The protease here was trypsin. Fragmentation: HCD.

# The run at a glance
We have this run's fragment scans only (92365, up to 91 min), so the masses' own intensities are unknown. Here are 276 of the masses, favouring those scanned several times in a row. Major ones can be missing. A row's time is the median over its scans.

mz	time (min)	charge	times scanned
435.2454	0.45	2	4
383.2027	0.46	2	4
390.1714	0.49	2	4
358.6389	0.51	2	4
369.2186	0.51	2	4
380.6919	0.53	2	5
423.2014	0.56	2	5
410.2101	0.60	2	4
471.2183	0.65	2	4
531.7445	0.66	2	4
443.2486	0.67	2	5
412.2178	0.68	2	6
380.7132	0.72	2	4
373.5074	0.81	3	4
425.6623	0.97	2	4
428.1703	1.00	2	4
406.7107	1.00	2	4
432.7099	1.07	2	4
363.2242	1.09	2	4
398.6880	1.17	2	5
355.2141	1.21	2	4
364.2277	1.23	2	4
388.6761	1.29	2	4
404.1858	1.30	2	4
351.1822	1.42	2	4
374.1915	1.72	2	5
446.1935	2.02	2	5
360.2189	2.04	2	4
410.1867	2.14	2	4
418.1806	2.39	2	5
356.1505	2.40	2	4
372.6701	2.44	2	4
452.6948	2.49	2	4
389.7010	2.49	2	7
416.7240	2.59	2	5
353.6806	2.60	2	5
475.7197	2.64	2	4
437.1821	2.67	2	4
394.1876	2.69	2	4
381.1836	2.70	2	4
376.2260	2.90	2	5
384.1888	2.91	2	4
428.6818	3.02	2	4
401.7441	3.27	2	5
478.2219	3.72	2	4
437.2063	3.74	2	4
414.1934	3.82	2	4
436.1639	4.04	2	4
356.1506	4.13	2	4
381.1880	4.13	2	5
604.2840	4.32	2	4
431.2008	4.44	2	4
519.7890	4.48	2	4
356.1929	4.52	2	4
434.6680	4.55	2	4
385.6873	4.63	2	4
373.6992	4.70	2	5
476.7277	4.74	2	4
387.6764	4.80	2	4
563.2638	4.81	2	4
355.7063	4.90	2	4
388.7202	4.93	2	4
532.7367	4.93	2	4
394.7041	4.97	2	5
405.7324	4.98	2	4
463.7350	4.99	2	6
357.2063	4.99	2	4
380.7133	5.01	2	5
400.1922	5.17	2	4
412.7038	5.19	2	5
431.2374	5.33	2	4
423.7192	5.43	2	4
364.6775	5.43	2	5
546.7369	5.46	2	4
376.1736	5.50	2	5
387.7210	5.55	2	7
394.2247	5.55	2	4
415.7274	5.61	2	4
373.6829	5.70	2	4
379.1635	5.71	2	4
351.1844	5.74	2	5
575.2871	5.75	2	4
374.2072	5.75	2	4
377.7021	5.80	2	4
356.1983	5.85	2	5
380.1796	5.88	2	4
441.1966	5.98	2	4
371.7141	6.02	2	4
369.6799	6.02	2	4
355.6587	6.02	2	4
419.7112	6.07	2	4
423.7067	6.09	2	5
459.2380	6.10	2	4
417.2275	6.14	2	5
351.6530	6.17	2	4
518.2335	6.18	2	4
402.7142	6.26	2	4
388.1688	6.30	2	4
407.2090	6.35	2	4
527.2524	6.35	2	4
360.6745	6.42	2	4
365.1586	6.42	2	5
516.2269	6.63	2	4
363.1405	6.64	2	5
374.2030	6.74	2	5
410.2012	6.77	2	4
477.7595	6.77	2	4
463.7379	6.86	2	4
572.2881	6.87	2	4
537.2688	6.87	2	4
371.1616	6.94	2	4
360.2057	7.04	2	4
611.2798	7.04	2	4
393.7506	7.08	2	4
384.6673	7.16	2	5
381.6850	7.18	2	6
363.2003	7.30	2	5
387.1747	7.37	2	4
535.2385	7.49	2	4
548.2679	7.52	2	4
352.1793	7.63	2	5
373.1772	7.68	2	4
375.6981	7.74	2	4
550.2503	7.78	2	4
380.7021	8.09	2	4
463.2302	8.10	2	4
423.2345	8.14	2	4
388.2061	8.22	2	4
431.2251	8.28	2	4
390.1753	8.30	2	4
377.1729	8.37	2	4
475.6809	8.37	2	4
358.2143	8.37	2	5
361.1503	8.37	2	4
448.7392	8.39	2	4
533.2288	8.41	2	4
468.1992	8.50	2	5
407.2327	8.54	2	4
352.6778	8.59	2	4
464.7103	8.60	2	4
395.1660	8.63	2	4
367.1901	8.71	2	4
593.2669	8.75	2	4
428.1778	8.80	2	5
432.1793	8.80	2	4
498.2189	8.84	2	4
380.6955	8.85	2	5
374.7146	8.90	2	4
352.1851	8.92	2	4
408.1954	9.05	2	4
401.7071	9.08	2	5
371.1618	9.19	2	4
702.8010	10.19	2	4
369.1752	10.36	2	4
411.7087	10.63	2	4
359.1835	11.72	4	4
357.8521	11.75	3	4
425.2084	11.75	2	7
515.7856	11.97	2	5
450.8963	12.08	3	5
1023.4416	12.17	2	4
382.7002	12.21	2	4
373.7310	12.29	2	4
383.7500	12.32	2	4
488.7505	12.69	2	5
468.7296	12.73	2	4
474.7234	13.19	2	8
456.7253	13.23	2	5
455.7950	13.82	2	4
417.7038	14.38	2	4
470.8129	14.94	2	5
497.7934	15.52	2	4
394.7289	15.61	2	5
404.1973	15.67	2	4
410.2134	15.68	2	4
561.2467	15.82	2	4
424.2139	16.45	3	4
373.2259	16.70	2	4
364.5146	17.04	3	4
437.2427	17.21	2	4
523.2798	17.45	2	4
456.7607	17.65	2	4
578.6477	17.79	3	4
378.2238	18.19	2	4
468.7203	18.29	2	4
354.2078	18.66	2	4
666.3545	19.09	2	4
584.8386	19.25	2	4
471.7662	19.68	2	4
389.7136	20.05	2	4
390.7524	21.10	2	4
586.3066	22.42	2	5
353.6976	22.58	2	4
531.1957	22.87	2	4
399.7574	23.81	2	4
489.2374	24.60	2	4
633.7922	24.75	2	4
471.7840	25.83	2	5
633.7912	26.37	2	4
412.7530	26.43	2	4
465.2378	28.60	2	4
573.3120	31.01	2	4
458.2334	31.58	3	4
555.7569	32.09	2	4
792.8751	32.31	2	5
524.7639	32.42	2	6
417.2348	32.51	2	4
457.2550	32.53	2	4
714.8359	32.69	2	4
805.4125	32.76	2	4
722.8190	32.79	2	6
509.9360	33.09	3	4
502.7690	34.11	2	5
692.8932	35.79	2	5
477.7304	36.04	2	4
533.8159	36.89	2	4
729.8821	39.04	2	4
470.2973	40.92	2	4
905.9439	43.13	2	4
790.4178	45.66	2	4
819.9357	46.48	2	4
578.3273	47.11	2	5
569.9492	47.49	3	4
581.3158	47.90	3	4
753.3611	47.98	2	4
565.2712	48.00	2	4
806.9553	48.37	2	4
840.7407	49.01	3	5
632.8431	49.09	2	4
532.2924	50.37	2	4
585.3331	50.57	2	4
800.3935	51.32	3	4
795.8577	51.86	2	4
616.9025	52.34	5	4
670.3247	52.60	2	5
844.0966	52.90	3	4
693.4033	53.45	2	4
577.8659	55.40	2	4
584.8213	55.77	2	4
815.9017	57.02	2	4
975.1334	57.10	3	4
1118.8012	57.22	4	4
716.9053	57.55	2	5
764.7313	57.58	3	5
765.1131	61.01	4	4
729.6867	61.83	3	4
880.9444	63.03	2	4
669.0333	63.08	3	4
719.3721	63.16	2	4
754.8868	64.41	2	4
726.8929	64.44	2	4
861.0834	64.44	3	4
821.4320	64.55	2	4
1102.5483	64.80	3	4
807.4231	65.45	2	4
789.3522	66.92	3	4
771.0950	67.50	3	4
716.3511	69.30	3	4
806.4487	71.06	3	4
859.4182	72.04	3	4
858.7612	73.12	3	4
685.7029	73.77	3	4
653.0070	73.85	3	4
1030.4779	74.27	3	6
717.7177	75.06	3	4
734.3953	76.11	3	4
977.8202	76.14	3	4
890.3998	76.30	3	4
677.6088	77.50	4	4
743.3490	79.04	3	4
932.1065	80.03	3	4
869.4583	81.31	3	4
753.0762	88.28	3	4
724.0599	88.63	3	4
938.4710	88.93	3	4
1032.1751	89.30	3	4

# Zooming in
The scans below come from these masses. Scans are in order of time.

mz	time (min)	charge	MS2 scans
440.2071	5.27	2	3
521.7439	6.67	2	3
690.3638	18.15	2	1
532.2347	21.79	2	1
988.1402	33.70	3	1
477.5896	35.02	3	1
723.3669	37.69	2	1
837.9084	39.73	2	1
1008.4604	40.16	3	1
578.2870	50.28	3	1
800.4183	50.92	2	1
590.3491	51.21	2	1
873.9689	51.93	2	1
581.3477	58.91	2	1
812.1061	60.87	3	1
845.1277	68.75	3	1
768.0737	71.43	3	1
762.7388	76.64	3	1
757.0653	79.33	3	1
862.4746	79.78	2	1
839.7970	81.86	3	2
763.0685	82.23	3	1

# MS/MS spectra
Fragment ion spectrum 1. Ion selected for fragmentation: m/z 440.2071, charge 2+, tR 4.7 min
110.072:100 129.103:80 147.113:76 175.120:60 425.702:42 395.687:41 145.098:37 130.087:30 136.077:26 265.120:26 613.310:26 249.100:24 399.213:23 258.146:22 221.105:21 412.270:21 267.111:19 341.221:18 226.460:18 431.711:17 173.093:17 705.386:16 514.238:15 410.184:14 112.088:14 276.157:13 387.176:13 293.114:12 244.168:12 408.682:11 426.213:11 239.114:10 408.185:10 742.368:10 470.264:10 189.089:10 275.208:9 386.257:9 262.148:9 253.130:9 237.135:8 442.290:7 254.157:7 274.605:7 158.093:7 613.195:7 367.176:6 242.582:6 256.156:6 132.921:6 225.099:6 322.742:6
What each peak is:
175.120	y1 +R
262.148	y2 +S
399.213	y3 +H
514.238	y4 +D
613.310	y5 +V
267.111	b2 +HE
158.093	y1-NH3
249.100	b2-H2O
239.114	a2
110.072	imm(H)
112.088	imm(R-NH3)
Peptide matches:
* HEVDHSR - 75%

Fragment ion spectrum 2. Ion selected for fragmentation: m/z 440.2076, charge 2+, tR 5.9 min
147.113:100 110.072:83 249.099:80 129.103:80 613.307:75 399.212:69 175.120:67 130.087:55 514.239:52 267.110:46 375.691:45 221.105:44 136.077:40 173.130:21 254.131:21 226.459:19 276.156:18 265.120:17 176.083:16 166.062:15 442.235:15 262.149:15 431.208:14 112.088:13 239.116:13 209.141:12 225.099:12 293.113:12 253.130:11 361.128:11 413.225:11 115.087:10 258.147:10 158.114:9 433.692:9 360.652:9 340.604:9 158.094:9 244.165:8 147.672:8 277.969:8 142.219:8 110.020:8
What each peak is:
175.120	y1 +R
262.149	y2 +S
399.212	y3 +H
514.239	y4 +D
613.307	y5 +V
267.110	b2 +HE
158.094	y1-NH3
249.099	b2-H2O
239.116	a2
431.208	p-H2O^2
225.099	int HS
110.072	imm(H)
112.088	imm(R-NH3)
Peptide matches:
* HEVDHSR - 80%

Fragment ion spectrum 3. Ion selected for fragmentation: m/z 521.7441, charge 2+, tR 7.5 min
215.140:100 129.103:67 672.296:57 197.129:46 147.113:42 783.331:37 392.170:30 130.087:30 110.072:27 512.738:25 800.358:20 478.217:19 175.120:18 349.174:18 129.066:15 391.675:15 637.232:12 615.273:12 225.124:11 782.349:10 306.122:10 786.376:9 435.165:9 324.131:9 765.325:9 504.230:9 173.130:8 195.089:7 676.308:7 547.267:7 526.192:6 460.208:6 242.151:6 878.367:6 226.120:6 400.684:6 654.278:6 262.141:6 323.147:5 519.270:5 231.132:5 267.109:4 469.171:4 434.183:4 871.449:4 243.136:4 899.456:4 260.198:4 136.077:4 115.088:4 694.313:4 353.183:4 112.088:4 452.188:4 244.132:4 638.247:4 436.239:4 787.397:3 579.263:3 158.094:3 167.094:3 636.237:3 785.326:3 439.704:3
What each peak is:
147.113	y1 +K
262.141	y2 +D
349.174	y3 +S
478.217	y4 +E
615.273	y5 +H
672.296	y6 +G
800.358	y7 +Q
400.684	y7^2
243.136	b2 +EI
694.313	b6
129.103	y1-H2O
130.087	y1-NH3
244.132	y2-H2O
460.208	y4-H2O
782.349	y7-H2O
783.331	y7-NH3
391.675	y7-H2O^2
392.170	y7-NH3^2
225.124	b2-H2O
353.183	b3-H2O
547.267	b5-H2O
676.308	b6-H2O
878.367	b8-H2O
215.140	a2
512.738	p-H2O^2
167.094	int GH-CO
195.089	int GH
242.151	int IQ
267.109	int HE
306.122	int GHE-H2O
323.147	int QGH
324.131	int GHE
469.171	int HESD
110.072	imm(H)
Peptide matches:
* EIQGHESDK - 99%

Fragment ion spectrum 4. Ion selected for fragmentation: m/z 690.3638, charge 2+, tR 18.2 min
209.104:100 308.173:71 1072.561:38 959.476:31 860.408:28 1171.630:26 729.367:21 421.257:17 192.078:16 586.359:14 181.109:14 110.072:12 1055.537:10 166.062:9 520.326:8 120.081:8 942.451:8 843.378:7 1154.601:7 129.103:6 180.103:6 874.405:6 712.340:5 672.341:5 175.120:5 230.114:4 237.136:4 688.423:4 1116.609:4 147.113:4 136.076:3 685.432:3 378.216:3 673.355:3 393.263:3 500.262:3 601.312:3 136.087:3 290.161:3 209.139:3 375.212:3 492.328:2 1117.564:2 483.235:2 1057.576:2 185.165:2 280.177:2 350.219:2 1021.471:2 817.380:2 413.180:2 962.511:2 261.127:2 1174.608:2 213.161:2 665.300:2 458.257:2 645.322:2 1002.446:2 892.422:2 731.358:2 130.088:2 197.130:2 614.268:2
What each peak is:
230.114	y2 +PN
500.262	y4 +NR
601.312	y5 +T
672.341	y6 +A
729.367	y7 +G
860.408	y8 +M
959.476	y9 +V
1072.561	y10 +I
1171.630	y11 +V
209.104	b2 +AH
308.173	b3 +V
421.257	b4 +I
520.326	b5 +V
483.235	y4-NH3
712.340	y7-NH3
843.378	y8-NH3
942.451	y9-NH3
1055.537	y10-NH3
1154.601	y11-NH3
290.161	b3-H2O
181.109	a2
280.177	a3
393.263	a4
492.328	a5
185.165	int VI-CO
209.139	int HV-CO
213.161	int VI
237.136	int HV
350.219	int HVI
110.072	imm(H)
Peptide matches:
* AHVIVMGATNRPN - 99%

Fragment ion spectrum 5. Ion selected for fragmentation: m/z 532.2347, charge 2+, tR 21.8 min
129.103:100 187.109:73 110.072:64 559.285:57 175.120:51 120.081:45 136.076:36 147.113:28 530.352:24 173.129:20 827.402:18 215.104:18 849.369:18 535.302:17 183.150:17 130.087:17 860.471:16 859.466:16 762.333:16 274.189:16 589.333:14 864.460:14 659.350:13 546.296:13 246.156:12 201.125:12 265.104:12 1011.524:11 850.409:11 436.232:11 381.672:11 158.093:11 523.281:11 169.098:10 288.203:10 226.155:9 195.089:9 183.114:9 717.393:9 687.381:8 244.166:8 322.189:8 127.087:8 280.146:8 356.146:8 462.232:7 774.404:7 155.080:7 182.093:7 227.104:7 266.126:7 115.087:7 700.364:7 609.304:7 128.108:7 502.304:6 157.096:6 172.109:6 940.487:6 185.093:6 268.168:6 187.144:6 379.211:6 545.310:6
What each peak is:
147.113	y1 +K
762.333	y6
381.672	y6^2
849.369	y7 +S
215.104	b2 +DV
129.103	y1-H2O
130.087	y1-NH3
187.109	a2
Peptide matches:
* DVSPEEMEK - 50%

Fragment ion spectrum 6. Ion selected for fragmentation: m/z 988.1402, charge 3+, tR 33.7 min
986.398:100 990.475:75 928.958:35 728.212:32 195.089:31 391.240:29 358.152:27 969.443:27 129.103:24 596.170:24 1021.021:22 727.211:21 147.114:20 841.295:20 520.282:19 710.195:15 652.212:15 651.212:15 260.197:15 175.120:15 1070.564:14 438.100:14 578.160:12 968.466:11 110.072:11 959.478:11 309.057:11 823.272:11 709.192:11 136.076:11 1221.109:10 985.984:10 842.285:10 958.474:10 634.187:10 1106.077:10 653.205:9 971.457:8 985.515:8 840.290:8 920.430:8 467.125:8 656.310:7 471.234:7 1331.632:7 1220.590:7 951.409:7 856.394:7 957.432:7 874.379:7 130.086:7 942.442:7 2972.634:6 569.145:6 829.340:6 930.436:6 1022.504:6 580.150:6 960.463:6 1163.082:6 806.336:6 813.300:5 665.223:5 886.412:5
What each peak is:
147.114	y1 +K
928.958	y17^2
985.515	y18^2 +L
1021.021	y19^2 +A
1070.564	y20^2 +V
1106.077	y21^2 +A
1163.082	y22^2 +N
1220.590	y23^2 +D
1331.632	b15
129.103	y1-H2O
130.086	y1-NH3
136.076	imm(Y)
Peptide matches:
* GGSTGYDNAVALPAGGRGDEEELEKENVK - 90%

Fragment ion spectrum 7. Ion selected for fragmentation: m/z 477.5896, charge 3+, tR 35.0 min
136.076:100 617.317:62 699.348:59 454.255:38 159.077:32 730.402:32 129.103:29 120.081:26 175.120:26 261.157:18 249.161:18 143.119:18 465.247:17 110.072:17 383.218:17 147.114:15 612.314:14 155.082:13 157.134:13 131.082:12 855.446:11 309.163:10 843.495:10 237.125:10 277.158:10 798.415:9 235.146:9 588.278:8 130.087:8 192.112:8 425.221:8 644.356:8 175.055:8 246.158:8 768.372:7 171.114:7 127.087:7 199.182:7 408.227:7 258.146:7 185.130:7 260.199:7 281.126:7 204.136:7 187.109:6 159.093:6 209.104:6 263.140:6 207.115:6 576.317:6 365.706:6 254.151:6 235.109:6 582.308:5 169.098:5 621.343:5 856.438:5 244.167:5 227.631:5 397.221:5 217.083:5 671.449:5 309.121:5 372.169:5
What each peak is:
175.120	y1 +R
246.158	y2 +A
383.218	y3 +H
192.112	y3^2
454.255	y4 +A
227.631	y4^2
617.317	y5 +Y
309.163	y5^2
730.402	y6 +L
365.706	y6^2
843.495	y7 +L
425.221	b5
588.278	b6 +Y
621.343	y11-H2O^2
309.121	b4-NH3
397.221	a5
127.087	int T(-h2o)A-CO
143.119	int AV-CO
155.082	int T(-h2o)A
171.114	int AV
207.115	int YA-CO
209.104	int AH
235.109	int YA
235.146	int VY-CO
249.161	int YL-CO
254.151	int T(-h2o)AV
263.140	int VY
277.158	int YL
372.169	int YAH
110.072	imm(H)
136.076	imm(Y)
Peptide matches:
* GNT(-h2o)AVYLLYAHAR - 85%

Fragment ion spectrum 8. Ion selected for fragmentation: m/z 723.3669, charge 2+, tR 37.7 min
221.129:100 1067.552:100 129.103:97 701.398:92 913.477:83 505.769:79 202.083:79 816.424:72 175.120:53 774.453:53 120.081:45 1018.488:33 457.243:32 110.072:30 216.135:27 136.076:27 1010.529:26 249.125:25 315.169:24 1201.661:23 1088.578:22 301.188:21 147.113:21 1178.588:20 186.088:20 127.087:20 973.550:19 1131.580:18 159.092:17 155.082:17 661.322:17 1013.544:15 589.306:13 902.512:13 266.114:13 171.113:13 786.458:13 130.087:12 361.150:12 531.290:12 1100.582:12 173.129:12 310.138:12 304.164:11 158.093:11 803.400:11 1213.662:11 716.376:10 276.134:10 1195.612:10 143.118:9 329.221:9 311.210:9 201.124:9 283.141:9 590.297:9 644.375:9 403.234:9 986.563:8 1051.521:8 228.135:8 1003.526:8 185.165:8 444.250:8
What each peak is:
147.113	y1 +K
457.243	y3 +FY
803.400	y7
1018.488	y10 +GSA
1131.580	y11 +I
202.083	b2 +SN
315.169	b3 +I
129.103	y1-H2O
130.087	y1-NH3
120.081	imm(F)
136.076	imm(Y)
Peptide matches:
* SNIIGSASTGTFYK - 90%

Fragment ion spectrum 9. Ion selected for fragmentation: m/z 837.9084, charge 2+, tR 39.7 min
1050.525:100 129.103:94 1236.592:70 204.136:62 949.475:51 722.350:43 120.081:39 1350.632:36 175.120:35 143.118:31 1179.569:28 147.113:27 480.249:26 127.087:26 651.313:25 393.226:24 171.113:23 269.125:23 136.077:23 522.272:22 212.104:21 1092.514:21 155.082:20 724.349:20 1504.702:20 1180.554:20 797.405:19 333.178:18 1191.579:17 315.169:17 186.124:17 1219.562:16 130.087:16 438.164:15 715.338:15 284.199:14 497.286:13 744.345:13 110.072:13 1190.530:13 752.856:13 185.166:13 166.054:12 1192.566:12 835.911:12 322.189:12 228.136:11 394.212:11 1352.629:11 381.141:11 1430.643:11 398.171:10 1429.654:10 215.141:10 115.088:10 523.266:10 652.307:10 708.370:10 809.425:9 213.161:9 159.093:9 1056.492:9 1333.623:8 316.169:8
What each peak is:
175.120	y1 +R
322.189	y2 +F
393.226	y3 +A
522.272	y4 +E
651.313	y5 +E
722.350	y6 +A
949.475	y8 +LN
1050.525	y9 +T
1179.569	y10 +E
1236.592	y11 +G
1350.632	y12 +N
724.349	y13^2 +P
1504.702	y14 +G
752.856	y14^2
171.113	b2 +AV
228.136	b3 +G
1219.562	y11-NH3
715.338	y13-H2O^2
744.345	y14-NH3^2
143.118	a2
127.087	int GP-CO
155.082	int GP
212.104	int PN
215.141	int TL
269.125	int GPN
398.171	int PNGE
120.081	imm(F)
Peptide matches:
* AVGPNGETLNAEEAFR - 99%

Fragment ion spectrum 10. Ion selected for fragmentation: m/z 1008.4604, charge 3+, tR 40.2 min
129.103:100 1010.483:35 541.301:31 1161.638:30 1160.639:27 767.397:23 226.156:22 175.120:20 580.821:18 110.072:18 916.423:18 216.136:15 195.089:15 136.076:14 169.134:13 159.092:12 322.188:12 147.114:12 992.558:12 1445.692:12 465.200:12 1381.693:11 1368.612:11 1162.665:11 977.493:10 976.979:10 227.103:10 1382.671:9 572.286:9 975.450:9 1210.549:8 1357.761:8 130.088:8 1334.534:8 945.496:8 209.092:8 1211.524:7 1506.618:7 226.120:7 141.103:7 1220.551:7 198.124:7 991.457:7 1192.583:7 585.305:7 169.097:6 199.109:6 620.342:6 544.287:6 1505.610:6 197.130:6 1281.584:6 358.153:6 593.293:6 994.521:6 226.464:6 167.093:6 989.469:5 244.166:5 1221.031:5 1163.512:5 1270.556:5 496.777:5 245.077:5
What each peak is:
175.120	y1 +R
322.188	y2 +F
1210.549	y10
1281.584	y11 +A
1368.612	y12 +S
916.423	y17^2
1163.512	y21^2
585.305	b6
1211.524	y22-NH3^2
226.120	b2-NH3
110.072	imm(H)
136.076	imm(Y)
Peptide matches:
* NKGDAVLSYEDPSAAHSAGGFFNNHDFR - 90%

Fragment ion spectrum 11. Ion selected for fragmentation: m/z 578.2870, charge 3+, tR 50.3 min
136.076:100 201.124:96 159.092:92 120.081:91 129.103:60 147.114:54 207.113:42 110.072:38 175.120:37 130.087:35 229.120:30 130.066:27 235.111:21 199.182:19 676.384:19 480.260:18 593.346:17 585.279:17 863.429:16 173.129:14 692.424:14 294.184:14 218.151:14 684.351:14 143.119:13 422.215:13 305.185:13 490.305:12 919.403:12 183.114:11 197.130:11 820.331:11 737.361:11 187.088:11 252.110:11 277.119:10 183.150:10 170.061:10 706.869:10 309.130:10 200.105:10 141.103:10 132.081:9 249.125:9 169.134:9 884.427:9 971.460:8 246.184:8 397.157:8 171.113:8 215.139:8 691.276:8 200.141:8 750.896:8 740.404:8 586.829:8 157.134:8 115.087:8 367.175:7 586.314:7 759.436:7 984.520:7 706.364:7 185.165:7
What each peak is:
147.114	y1 +K
218.151	y2 +A
305.185	y3 +S
863.429	y8
252.110	b2 +NH
309.130	b3 +G
422.215	b4 +I
585.279	b5 +Y
684.351	b6 +V
129.103	y1-H2O
130.087	y1-NH3
200.141	y2-H2O
201.124	y2-NH3
143.119	int GI-CO
171.113	int GI
110.072	imm(H)
136.076	imm(Y)
159.092	imm(W)
Peptide matches:
* NHGIYVWGDSWISAK - 99%

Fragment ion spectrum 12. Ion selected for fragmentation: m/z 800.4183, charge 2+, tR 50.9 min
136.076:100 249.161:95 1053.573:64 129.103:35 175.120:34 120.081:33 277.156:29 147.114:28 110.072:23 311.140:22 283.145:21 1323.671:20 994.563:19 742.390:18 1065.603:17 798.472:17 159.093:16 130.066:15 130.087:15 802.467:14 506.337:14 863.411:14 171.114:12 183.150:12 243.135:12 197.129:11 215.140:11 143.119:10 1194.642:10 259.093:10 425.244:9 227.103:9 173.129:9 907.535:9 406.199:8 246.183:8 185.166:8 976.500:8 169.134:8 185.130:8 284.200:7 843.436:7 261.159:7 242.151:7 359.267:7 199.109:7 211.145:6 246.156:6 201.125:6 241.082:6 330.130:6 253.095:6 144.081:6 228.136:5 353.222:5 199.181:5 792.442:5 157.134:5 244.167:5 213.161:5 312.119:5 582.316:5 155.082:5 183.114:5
What each peak is:
147.114	y1 +K
246.183	y2 +V
359.267	y3 +L
506.337	y4 +F
907.535	y8
994.563	y9 +S
1065.603	y10 +A
1194.642	y11 +E
277.156	b2 +YI
406.199	b3 +E
129.103	y1-H2O
130.087	y1-NH3
249.161	a2
185.166	int LV-CO
213.161	int LV
215.140	int IE-CO
228.136	int NI
241.082	int EE-H2O
243.135	int IE
259.093	int EE
261.159	int IF
312.119	int EEA-H2O
330.130	int EEA
120.081	imm(F)
136.076	imm(Y)
Peptide matches:
* YIEEASSSNIFLVK - 99%

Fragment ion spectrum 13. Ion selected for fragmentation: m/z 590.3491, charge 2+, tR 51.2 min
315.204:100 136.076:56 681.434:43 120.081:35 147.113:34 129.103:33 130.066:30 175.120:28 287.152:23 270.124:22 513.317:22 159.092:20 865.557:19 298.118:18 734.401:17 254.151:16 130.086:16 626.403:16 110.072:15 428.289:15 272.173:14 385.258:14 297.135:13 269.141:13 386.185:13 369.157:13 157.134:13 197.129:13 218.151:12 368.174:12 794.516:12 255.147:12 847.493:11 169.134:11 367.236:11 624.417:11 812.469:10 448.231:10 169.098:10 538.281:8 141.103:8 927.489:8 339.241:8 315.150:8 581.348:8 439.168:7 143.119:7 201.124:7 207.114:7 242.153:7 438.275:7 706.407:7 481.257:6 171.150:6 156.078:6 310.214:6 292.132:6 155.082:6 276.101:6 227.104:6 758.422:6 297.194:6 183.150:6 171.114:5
What each peak is:
147.113	y1 +K
218.151	y2 +A
315.204	y3 +P
428.289	y4 +L
624.417	y6 +PV
681.434	y7 +G
794.516	y8 +I
865.557	y9 +A
315.150	b2 +QW
386.185	b3 +A
129.103	y1-H2O
130.086	y1-NH3
201.124	y2-NH3
297.194	y3-H2O
297.135	b2-H2O
298.118	b2-NH3
368.174	b3-H2O
369.157	b3-NH3
481.257	b4-H2O
538.281	b5-H2O
734.401	b7-H2O
847.493	b8-H2O
287.152	a2
581.348	p-H2O^2
141.103	int PA-CO
143.119	int IG-CO
155.082	int GP
169.098	int PA
169.134	int PV-CO
171.114	int IG
197.129	int PV
242.153	int AIG
254.151	int GPV
310.214	int PVL
367.236	int IGPV
159.092	imm(W)
Peptide matches:
* QWAIGPVLPAK - 99%

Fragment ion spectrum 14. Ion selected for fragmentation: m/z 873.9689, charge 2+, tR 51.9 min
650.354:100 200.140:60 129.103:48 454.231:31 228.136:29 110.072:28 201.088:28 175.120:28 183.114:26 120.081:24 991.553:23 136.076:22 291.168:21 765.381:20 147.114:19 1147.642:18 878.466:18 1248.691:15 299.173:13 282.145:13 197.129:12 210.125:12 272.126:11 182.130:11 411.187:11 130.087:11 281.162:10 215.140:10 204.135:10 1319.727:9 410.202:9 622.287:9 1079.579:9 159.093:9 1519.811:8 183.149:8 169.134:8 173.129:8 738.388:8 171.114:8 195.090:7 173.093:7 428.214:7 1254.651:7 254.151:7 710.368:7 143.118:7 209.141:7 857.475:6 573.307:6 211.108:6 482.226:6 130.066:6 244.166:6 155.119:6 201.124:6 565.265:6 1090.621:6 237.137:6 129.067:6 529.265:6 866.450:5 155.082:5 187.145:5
What each peak is:
147.114	y1 +K
204.135	y2 +G
291.168	y3 +S
454.231	y4 +Y
650.354	y6 +PV
765.381	y7 +D
878.466	y8 +L
991.553	y9 +I
1090.621	y10 +V
1147.642	y11 +G
1248.691	y12 +T
1319.727	y13 +A
1519.811	y15 +AE
228.136	b2 +QV
299.173	b3 +A
428.214	b4 +E
129.103	y1-H2O
130.087	y1-NH3
210.125	b2-H2O
211.108	b2-NH3
281.162	b3-H2O
282.145	b3-NH3
410.202	b4-H2O
411.187	b4-NH3
482.226	b5-NH3
738.388	b8-H2O
1079.579	b11-H2O
200.140	a2
143.118	int VA-CO
155.082	int AT-H2O
169.134	int PV-CO
171.114	int VA
173.093	int AT
197.129	int PV
201.088	int AE
272.126	int AEA
136.076	imm(Y)
Peptide matches:
* QVAEATGVILDPVYSGK - 99%

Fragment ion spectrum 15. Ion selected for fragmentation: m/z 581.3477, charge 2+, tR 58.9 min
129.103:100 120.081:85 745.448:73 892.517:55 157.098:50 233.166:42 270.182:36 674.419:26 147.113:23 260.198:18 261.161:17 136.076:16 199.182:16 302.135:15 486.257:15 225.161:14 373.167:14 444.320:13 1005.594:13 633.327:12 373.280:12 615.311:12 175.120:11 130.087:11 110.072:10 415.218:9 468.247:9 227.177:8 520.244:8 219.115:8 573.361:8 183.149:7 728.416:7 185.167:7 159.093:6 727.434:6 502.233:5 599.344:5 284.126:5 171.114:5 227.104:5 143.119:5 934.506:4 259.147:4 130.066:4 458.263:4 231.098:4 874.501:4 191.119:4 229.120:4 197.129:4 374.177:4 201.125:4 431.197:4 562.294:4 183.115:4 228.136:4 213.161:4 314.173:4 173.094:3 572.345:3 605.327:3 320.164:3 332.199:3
What each peak is:
147.113	y1 +K
260.198	y2 +L
373.280	y3 +L
444.320	y4 +A
573.361	y5 +E
745.448	y7 +AT
892.517	y8 +F
1005.594	y9 +L
157.098	b2 +GV
270.182	b3 +L
130.087	y1-NH3
727.434	y7-H2O
728.416	y7-NH3
874.501	y8-H2O
129.103	a2
572.345	p-H2O^2
173.094	int AT
185.167	int VL-CO
191.119	int FA-CO
199.182	int LL-CO
213.161	int VL
219.115	int FA
227.177	int LL
231.098	int TE
233.166	int LF-CO
261.161	int LF
284.126	int ATE-H2O
302.135	int ATE
314.173	int EAL
320.164	int FAT
332.199	int LFA
415.218	int TEAL
120.081	imm(F)
Peptide matches:
* GVLFATEALLK - 99%

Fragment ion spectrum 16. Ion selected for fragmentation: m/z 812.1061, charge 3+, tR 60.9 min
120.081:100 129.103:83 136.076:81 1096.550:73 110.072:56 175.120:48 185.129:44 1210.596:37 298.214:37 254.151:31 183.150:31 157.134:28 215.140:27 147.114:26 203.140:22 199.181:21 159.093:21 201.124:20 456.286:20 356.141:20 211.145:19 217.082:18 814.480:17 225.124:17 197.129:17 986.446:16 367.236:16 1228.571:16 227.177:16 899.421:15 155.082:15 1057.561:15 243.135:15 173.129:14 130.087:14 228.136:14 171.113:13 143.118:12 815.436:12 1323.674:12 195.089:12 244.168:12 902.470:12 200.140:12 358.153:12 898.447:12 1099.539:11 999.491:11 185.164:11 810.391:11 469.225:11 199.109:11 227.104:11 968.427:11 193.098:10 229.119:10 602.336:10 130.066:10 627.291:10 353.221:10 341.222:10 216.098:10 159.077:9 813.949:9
What each peak is:
203.140	y2 +LA
456.286	y5 +PGV
356.141	b3 +MSH
469.225	b4 +I
899.421	b10
986.446	b11 +S
1099.539	b12 +L
1228.571	b13 +E
185.129	y2-H2O
341.222	y4-H2O
968.427	b11-H2O
110.072	imm(H)
Peptide matches:
* MSHISTGGGASLELLEGKPLPGVLA - 90%

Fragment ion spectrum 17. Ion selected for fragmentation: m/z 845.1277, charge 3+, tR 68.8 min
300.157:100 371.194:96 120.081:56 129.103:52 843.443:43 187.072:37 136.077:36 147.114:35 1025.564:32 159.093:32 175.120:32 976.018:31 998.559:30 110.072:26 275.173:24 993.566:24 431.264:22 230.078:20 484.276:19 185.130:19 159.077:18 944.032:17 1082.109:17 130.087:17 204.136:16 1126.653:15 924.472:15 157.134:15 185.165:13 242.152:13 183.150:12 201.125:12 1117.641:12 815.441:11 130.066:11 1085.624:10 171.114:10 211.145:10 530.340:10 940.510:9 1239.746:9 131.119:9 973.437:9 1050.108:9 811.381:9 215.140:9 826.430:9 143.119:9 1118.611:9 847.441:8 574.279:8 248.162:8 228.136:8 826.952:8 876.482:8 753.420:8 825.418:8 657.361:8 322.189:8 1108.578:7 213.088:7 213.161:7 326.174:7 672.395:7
What each peak is:
147.114	y1 +K
204.136	y2 +G
275.173	y3 +A
431.264	y5 +GV
530.340	y6 +V
998.559	y10
1126.653	y11 +K
1239.746	y12 +I
940.510	y17^2
976.018	y18^2 +A
1025.564	y19^2 +V
1082.109	y20^2 +I
1117.641	y21^2 +A
187.072	b2 +DA
300.157	b3 +L
371.194	b4 +A
484.276	b5 +I
129.103	y1-H2O
130.087	y1-NH3
944.032	y18-CH4SO^2
993.566	y19-CH4SO^2
1050.108	y20-CH4SO^2
1085.624	y21-CH4SO^2
159.077	a2
143.119	int VA-CO
157.134	int AL-CO
171.114	int VA
185.130	int AL
185.165	int IV-CO
213.161	int IV
228.136	int GVA
242.152	int QI
110.072	imm(H)
Peptide matches:
* DALAIVAEVM(ox)HQIKPEEIVGVAGK - 99%

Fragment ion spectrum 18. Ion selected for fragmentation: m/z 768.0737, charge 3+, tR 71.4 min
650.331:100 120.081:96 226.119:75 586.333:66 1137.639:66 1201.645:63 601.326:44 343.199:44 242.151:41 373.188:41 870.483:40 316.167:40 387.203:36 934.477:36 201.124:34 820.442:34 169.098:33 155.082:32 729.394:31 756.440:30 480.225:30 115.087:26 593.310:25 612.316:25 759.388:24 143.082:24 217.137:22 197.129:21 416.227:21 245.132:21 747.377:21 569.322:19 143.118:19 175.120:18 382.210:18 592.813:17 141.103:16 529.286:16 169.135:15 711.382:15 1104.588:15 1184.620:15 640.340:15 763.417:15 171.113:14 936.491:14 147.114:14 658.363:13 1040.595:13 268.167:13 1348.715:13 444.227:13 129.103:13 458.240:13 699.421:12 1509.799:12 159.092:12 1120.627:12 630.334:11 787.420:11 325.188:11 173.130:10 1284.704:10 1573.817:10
What each peak is:
175.120	y1 +R
480.225	y4 +SM(ox)A
593.310	y5 +I
650.331	y6 +G
763.417	y7 +L
382.210	y7^2
820.442	y8 +G
934.477	y9 +N
1104.588	y11 +GL
1201.645	y12 +P
601.326	y12^2
1348.715	y13 +F
1573.817	y15 +PQ
787.420	y15^2
143.082	b2 +AA
242.151	b3 +V
343.199	b4 +T
658.363	b7 +PAF
729.394	b8 +A
416.227	y4-CH4SO
586.333	y6-CH4SO
699.421	y7-CH4SO
756.440	y8-CH4SO
870.483	y9-CH4SO
1040.595	y11-CH4SO
1137.639	y12-CH4SO
1184.620	y12-NH3
569.322	y12-CH4SO^2
592.813	y12-NH3^2
1284.704	y13-CH4SO
325.188	b4-H2O
640.340	b7-H2O
711.382	b8-H2O
936.491	b10-H2O
115.087	a2
141.103	int PA-CO
143.118	int AV-CO
155.082	int PG
169.098	int PA
171.113	int AV
173.130	int VT-CO
201.124	int VT
226.119	int PQ
245.132	int FP
268.167	int PGL
316.167	int PAF
373.188	int PQF
387.203	int PAFA
444.227	int FAPQ
612.316	int PAFAPQ
120.081	imm(F)
Peptide matches:
* AAVTPAFAPQFPGLNGLGISM(ox)AR - 99%

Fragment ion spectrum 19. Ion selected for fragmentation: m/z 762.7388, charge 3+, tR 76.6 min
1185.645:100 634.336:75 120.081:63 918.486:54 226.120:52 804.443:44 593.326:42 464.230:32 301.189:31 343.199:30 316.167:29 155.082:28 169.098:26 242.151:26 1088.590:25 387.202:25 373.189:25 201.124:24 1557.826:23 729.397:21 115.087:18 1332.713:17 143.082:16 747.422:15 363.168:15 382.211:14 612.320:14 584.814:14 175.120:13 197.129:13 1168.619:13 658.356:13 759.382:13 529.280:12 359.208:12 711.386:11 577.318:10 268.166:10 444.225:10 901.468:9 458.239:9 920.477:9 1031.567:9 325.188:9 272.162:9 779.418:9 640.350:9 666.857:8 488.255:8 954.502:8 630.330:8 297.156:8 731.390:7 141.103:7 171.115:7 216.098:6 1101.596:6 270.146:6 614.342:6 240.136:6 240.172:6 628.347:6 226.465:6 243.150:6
Relative to scan 18, this peptide measures about 16.00 Da lighter. Shared peaks include that scan's b2, b3, b4, b7, b8 and y1. Moved by the same mass: that scan's y4 to 464.230, y5 to 577.318, y6 to 634.336, y7 to 747.422, y8 to 804.443.
What each peak is:
175.120	y1 +R
464.230	y4 +SMA
577.318	y5 +I
634.336	y6 +G
747.422	y7 +L
804.443	y8 +G
918.486	y9 +N
1031.567	y10 +L
1088.590	y11 +G
1185.645	y12 +P
593.326	y12^2
1332.713	y13 +F
666.857	y13^2
1557.826	y15 +PQ
779.418	y15^2
143.082	b2 +AA
242.151	b3 +V
343.199	b4 +T
658.356	b7 +PAF
729.397	b8 +A
954.502	b10 +PQ
901.468	y9-NH3
1168.619	y12-NH3
584.814	y12-NH3^2
325.188	b4-H2O
640.350	b7-H2O
711.386	b8-H2O
115.087	a2
141.103	int PA-CO
155.082	int PG
169.098	int PA
171.115	int AV
201.124	int VT
226.120	int PQ
268.166	int PGL
270.146	int TPA
272.162	int AVT
297.156	int APQ
316.167	int PAF
373.189	int PQF
382.211	int PGLN
387.202	int PAFA
444.225	int FAPQ
612.320	int PAFAPQ
120.081	imm(F)
Peptide matches:
* AAVTPAFAPQFPGLNGLGISMAR - 99%

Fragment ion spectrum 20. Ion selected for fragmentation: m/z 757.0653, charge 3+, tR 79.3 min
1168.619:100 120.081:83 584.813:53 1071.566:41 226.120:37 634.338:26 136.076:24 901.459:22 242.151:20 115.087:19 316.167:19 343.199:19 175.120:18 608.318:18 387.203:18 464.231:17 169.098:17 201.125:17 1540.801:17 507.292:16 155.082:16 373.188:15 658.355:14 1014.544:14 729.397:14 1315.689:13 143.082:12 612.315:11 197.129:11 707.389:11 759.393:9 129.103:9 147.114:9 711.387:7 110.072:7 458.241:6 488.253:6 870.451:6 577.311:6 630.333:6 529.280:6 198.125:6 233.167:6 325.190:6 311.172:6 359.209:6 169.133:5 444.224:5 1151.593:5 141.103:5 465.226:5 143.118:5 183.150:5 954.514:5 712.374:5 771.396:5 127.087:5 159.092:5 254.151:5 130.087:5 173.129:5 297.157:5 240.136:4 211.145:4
Compared with scan 19, this peptide measures about 17.02 Da lighter. The peaks in common include scan 19's b4, b7, b8, b10, y1, y4, y5 and y6. Moved by the same mass, divided by the ion's charge: scan 19's y9 to 901.459, y10 to 1014.544, y11 to 1071.566, y12 to 1168.619, y12^2 to 584.813.
What each peak is:
175.120	y1 +R
464.231	y4 +SMA
577.311	y5 +I
634.338	y6 +G
901.459	y9 +N(-nh3)GL
1014.544	y10 +L
1071.566	y11 +G
1168.619	y12 +P
584.813	y12^2
1315.689	y13 +F
1540.801	y15 +PQ
143.082	b2 +AA
242.151	b3 +V
343.199	b4 +T
658.355	b7 +PAF
729.397	b8 +A
954.514	b10 +PQ
1151.593	y12-NH3
325.190	b4-H2O
711.387	b8-H2O
115.087	a2
127.087	int PG-CO
141.103	int PA-CO
155.082	int PG
169.098	int PA
173.129	int VT-CO
198.125	int PQ-CO
201.125	int VT
226.120	int PQ
297.157	int APQ
316.167	int PAF
373.188	int PQF
387.203	int PAFA
444.224	int FAPQ
612.315	int PAFAPQ
120.081	imm(F)
Peptide matches:
* AAVTPAFAPQFPGLN(-nh3)GLGISMAR - 70%

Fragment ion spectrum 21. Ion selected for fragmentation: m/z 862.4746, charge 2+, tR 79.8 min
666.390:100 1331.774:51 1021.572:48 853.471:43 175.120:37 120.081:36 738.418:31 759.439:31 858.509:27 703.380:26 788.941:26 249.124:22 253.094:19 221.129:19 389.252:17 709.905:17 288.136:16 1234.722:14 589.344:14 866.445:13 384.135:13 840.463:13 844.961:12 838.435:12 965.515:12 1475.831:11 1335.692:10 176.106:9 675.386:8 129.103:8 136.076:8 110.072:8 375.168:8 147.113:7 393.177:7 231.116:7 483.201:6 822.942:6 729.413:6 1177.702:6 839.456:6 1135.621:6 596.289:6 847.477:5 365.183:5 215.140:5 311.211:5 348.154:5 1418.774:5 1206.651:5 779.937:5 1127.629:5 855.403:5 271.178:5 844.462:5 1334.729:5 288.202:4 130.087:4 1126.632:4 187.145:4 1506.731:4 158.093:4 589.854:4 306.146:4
What each peak is:
147.113	y1 +K
759.439	y7
858.509	y8 +V
1021.572	y9 +Y
703.380	b6
866.445	b7 +Y
965.515	b8 +V
1135.621	b10 +AV
129.103	y1-H2O
130.087	y1-NH3
675.386	a6
853.471	p-H2O^2
120.081	imm(F)
136.076	imm(Y)
Peptide matches:
* KAENIFYVAVQNLSK - 75%

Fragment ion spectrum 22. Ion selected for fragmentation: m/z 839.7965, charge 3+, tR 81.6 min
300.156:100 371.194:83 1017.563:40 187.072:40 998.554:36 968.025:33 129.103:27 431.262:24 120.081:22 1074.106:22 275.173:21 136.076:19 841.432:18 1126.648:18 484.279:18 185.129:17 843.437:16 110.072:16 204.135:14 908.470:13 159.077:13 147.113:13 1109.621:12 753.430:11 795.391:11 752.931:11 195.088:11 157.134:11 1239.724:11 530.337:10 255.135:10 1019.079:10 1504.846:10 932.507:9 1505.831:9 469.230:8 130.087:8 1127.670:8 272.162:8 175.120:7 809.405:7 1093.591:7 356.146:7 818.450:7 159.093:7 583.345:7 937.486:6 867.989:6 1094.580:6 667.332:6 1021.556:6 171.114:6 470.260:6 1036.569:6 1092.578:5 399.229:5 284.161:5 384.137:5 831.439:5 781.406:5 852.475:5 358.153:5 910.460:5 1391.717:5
Relative to scan 17, the neutral mass is about 15.99 Da lighter. Shared peaks include scan 17's b5, y1, y2, y3, y5, y10, y11 and y12. Moved by the same mass, divided by the ion's charge: scan 17's y17^2 to 932.507, y18^2 to 968.025, y19^2 to 1017.563, y20^2 to 1074.106, y21^2 to 1109.621.
What each peak is:
147.113	y1 +K
204.135	y2 +G
275.173	y3 +A
431.262	y5 +GV
998.554	y10
1126.648	y11 +K
1239.724	y12 +I
1504.846	y14 +HQ
752.931	y14^2
818.450	y15^2 +M
867.989	y16^2 +V
932.507	y17^2 +E
968.025	y18^2 +A
1017.563	y19^2 +V
1074.106	y20^2 +I
1109.621	y21^2 +A
187.072	b2 +DA
300.156	b3 +L
371.194	b4 +A
484.279	b5 +I
583.345	b6 +V
129.103	y1-H2O
130.087	y1-NH3
159.077	a2
272.162	a3
157.134	int AL-CO
171.114	int VA
185.129	int AL
356.146	int PEE
399.229	int VAEV
469.230	int PEEI
110.072	imm(H)
753.430	y14^2 isotope
Peptide matches:
* DALAIVAEVMHQIKPEEIVGVAGK - 99%

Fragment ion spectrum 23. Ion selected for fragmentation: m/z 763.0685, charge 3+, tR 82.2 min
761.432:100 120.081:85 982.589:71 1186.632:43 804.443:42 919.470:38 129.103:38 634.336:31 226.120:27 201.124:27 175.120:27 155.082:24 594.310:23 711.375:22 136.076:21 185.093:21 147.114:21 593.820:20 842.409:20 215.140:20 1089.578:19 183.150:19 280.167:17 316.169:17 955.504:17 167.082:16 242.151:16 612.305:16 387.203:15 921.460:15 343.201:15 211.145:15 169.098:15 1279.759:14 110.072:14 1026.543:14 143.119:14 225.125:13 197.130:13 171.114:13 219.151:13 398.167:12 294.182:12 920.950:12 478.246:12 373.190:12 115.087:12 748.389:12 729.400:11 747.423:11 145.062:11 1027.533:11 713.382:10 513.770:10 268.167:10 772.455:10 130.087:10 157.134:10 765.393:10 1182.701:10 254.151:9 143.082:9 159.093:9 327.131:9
Compared with scan 19, this peptide measures about 0.99 Da heavier. Recurring here: scan 19's b2, b3, b4, b8, y1, y6, y7 and y8. Moved by the same mass, divided by the ion's charge: that scan's y9 to 919.470, y11 to 1089.578, y12 to 1186.632, y12^2 to 593.820.
What each peak is:
175.120	y1 +R
634.336	y6
747.423	y7 +L
804.443	y8 +G
919.470	y9 +N(deam)
1089.578	y11 +GL
1186.632	y12 +P
593.820	y12^2
143.082	b2 +AA
242.151	b3 +V
343.201	b4 +T
729.400	b8
115.087	a2
268.167	int PGL
316.169	int PAF
373.190	int PQF
387.203	int PAFA
120.081	imm(F)
Peptide matches:
* AAVTPAFAPQFPGLN(deam)GLGISMAR - 99%

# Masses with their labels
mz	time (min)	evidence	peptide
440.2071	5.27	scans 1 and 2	HEVDHSR (uncertain)
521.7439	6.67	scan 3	EIQGHESDK
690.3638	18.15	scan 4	AHVIVMGATNRPN
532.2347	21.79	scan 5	DVSPEEMEK (uncertain)
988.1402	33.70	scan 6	GGSTGYDNAVALPAGGRGDEEELEKENVK
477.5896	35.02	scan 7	GNT(-h2o)AVYLLYAHAR
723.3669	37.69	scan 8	SNIIGSASTGTFYK
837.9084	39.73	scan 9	AVGPNGETLNAEEAFR
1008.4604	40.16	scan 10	NKGDAVLSYEDPSAAHSAGGFFNNHDFR
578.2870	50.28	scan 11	NHGIYVWGDSWISAK
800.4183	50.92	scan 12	YIEEASSSNIFLVK
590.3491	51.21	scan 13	QWAIGPVLPAK
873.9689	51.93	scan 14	QVAEATGVILDPVYSGK
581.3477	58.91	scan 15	GVLFATEALLK
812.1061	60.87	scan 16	MSHISTGGGASLELLEGKPLPGVLA
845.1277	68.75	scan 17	DALAIVAEVM(ox)HQIKPEEIVGVAGK
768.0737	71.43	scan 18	AAVTPAFAPQFPGLNGLGISM(ox)AR
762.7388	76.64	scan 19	AAVTPAFAPQFPGLNGLGISMAR
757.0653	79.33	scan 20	AAVTPAFAPQFPGLN(-nh3)GLGISMAR (uncertain)
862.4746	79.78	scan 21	KAENIFYVAVQNLSK (uncertain)
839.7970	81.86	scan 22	DALAIVAEVMHQIKPEEIVGVAGK
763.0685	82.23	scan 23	AAVTPAFAPQFPGLN(deam)GLGISMAR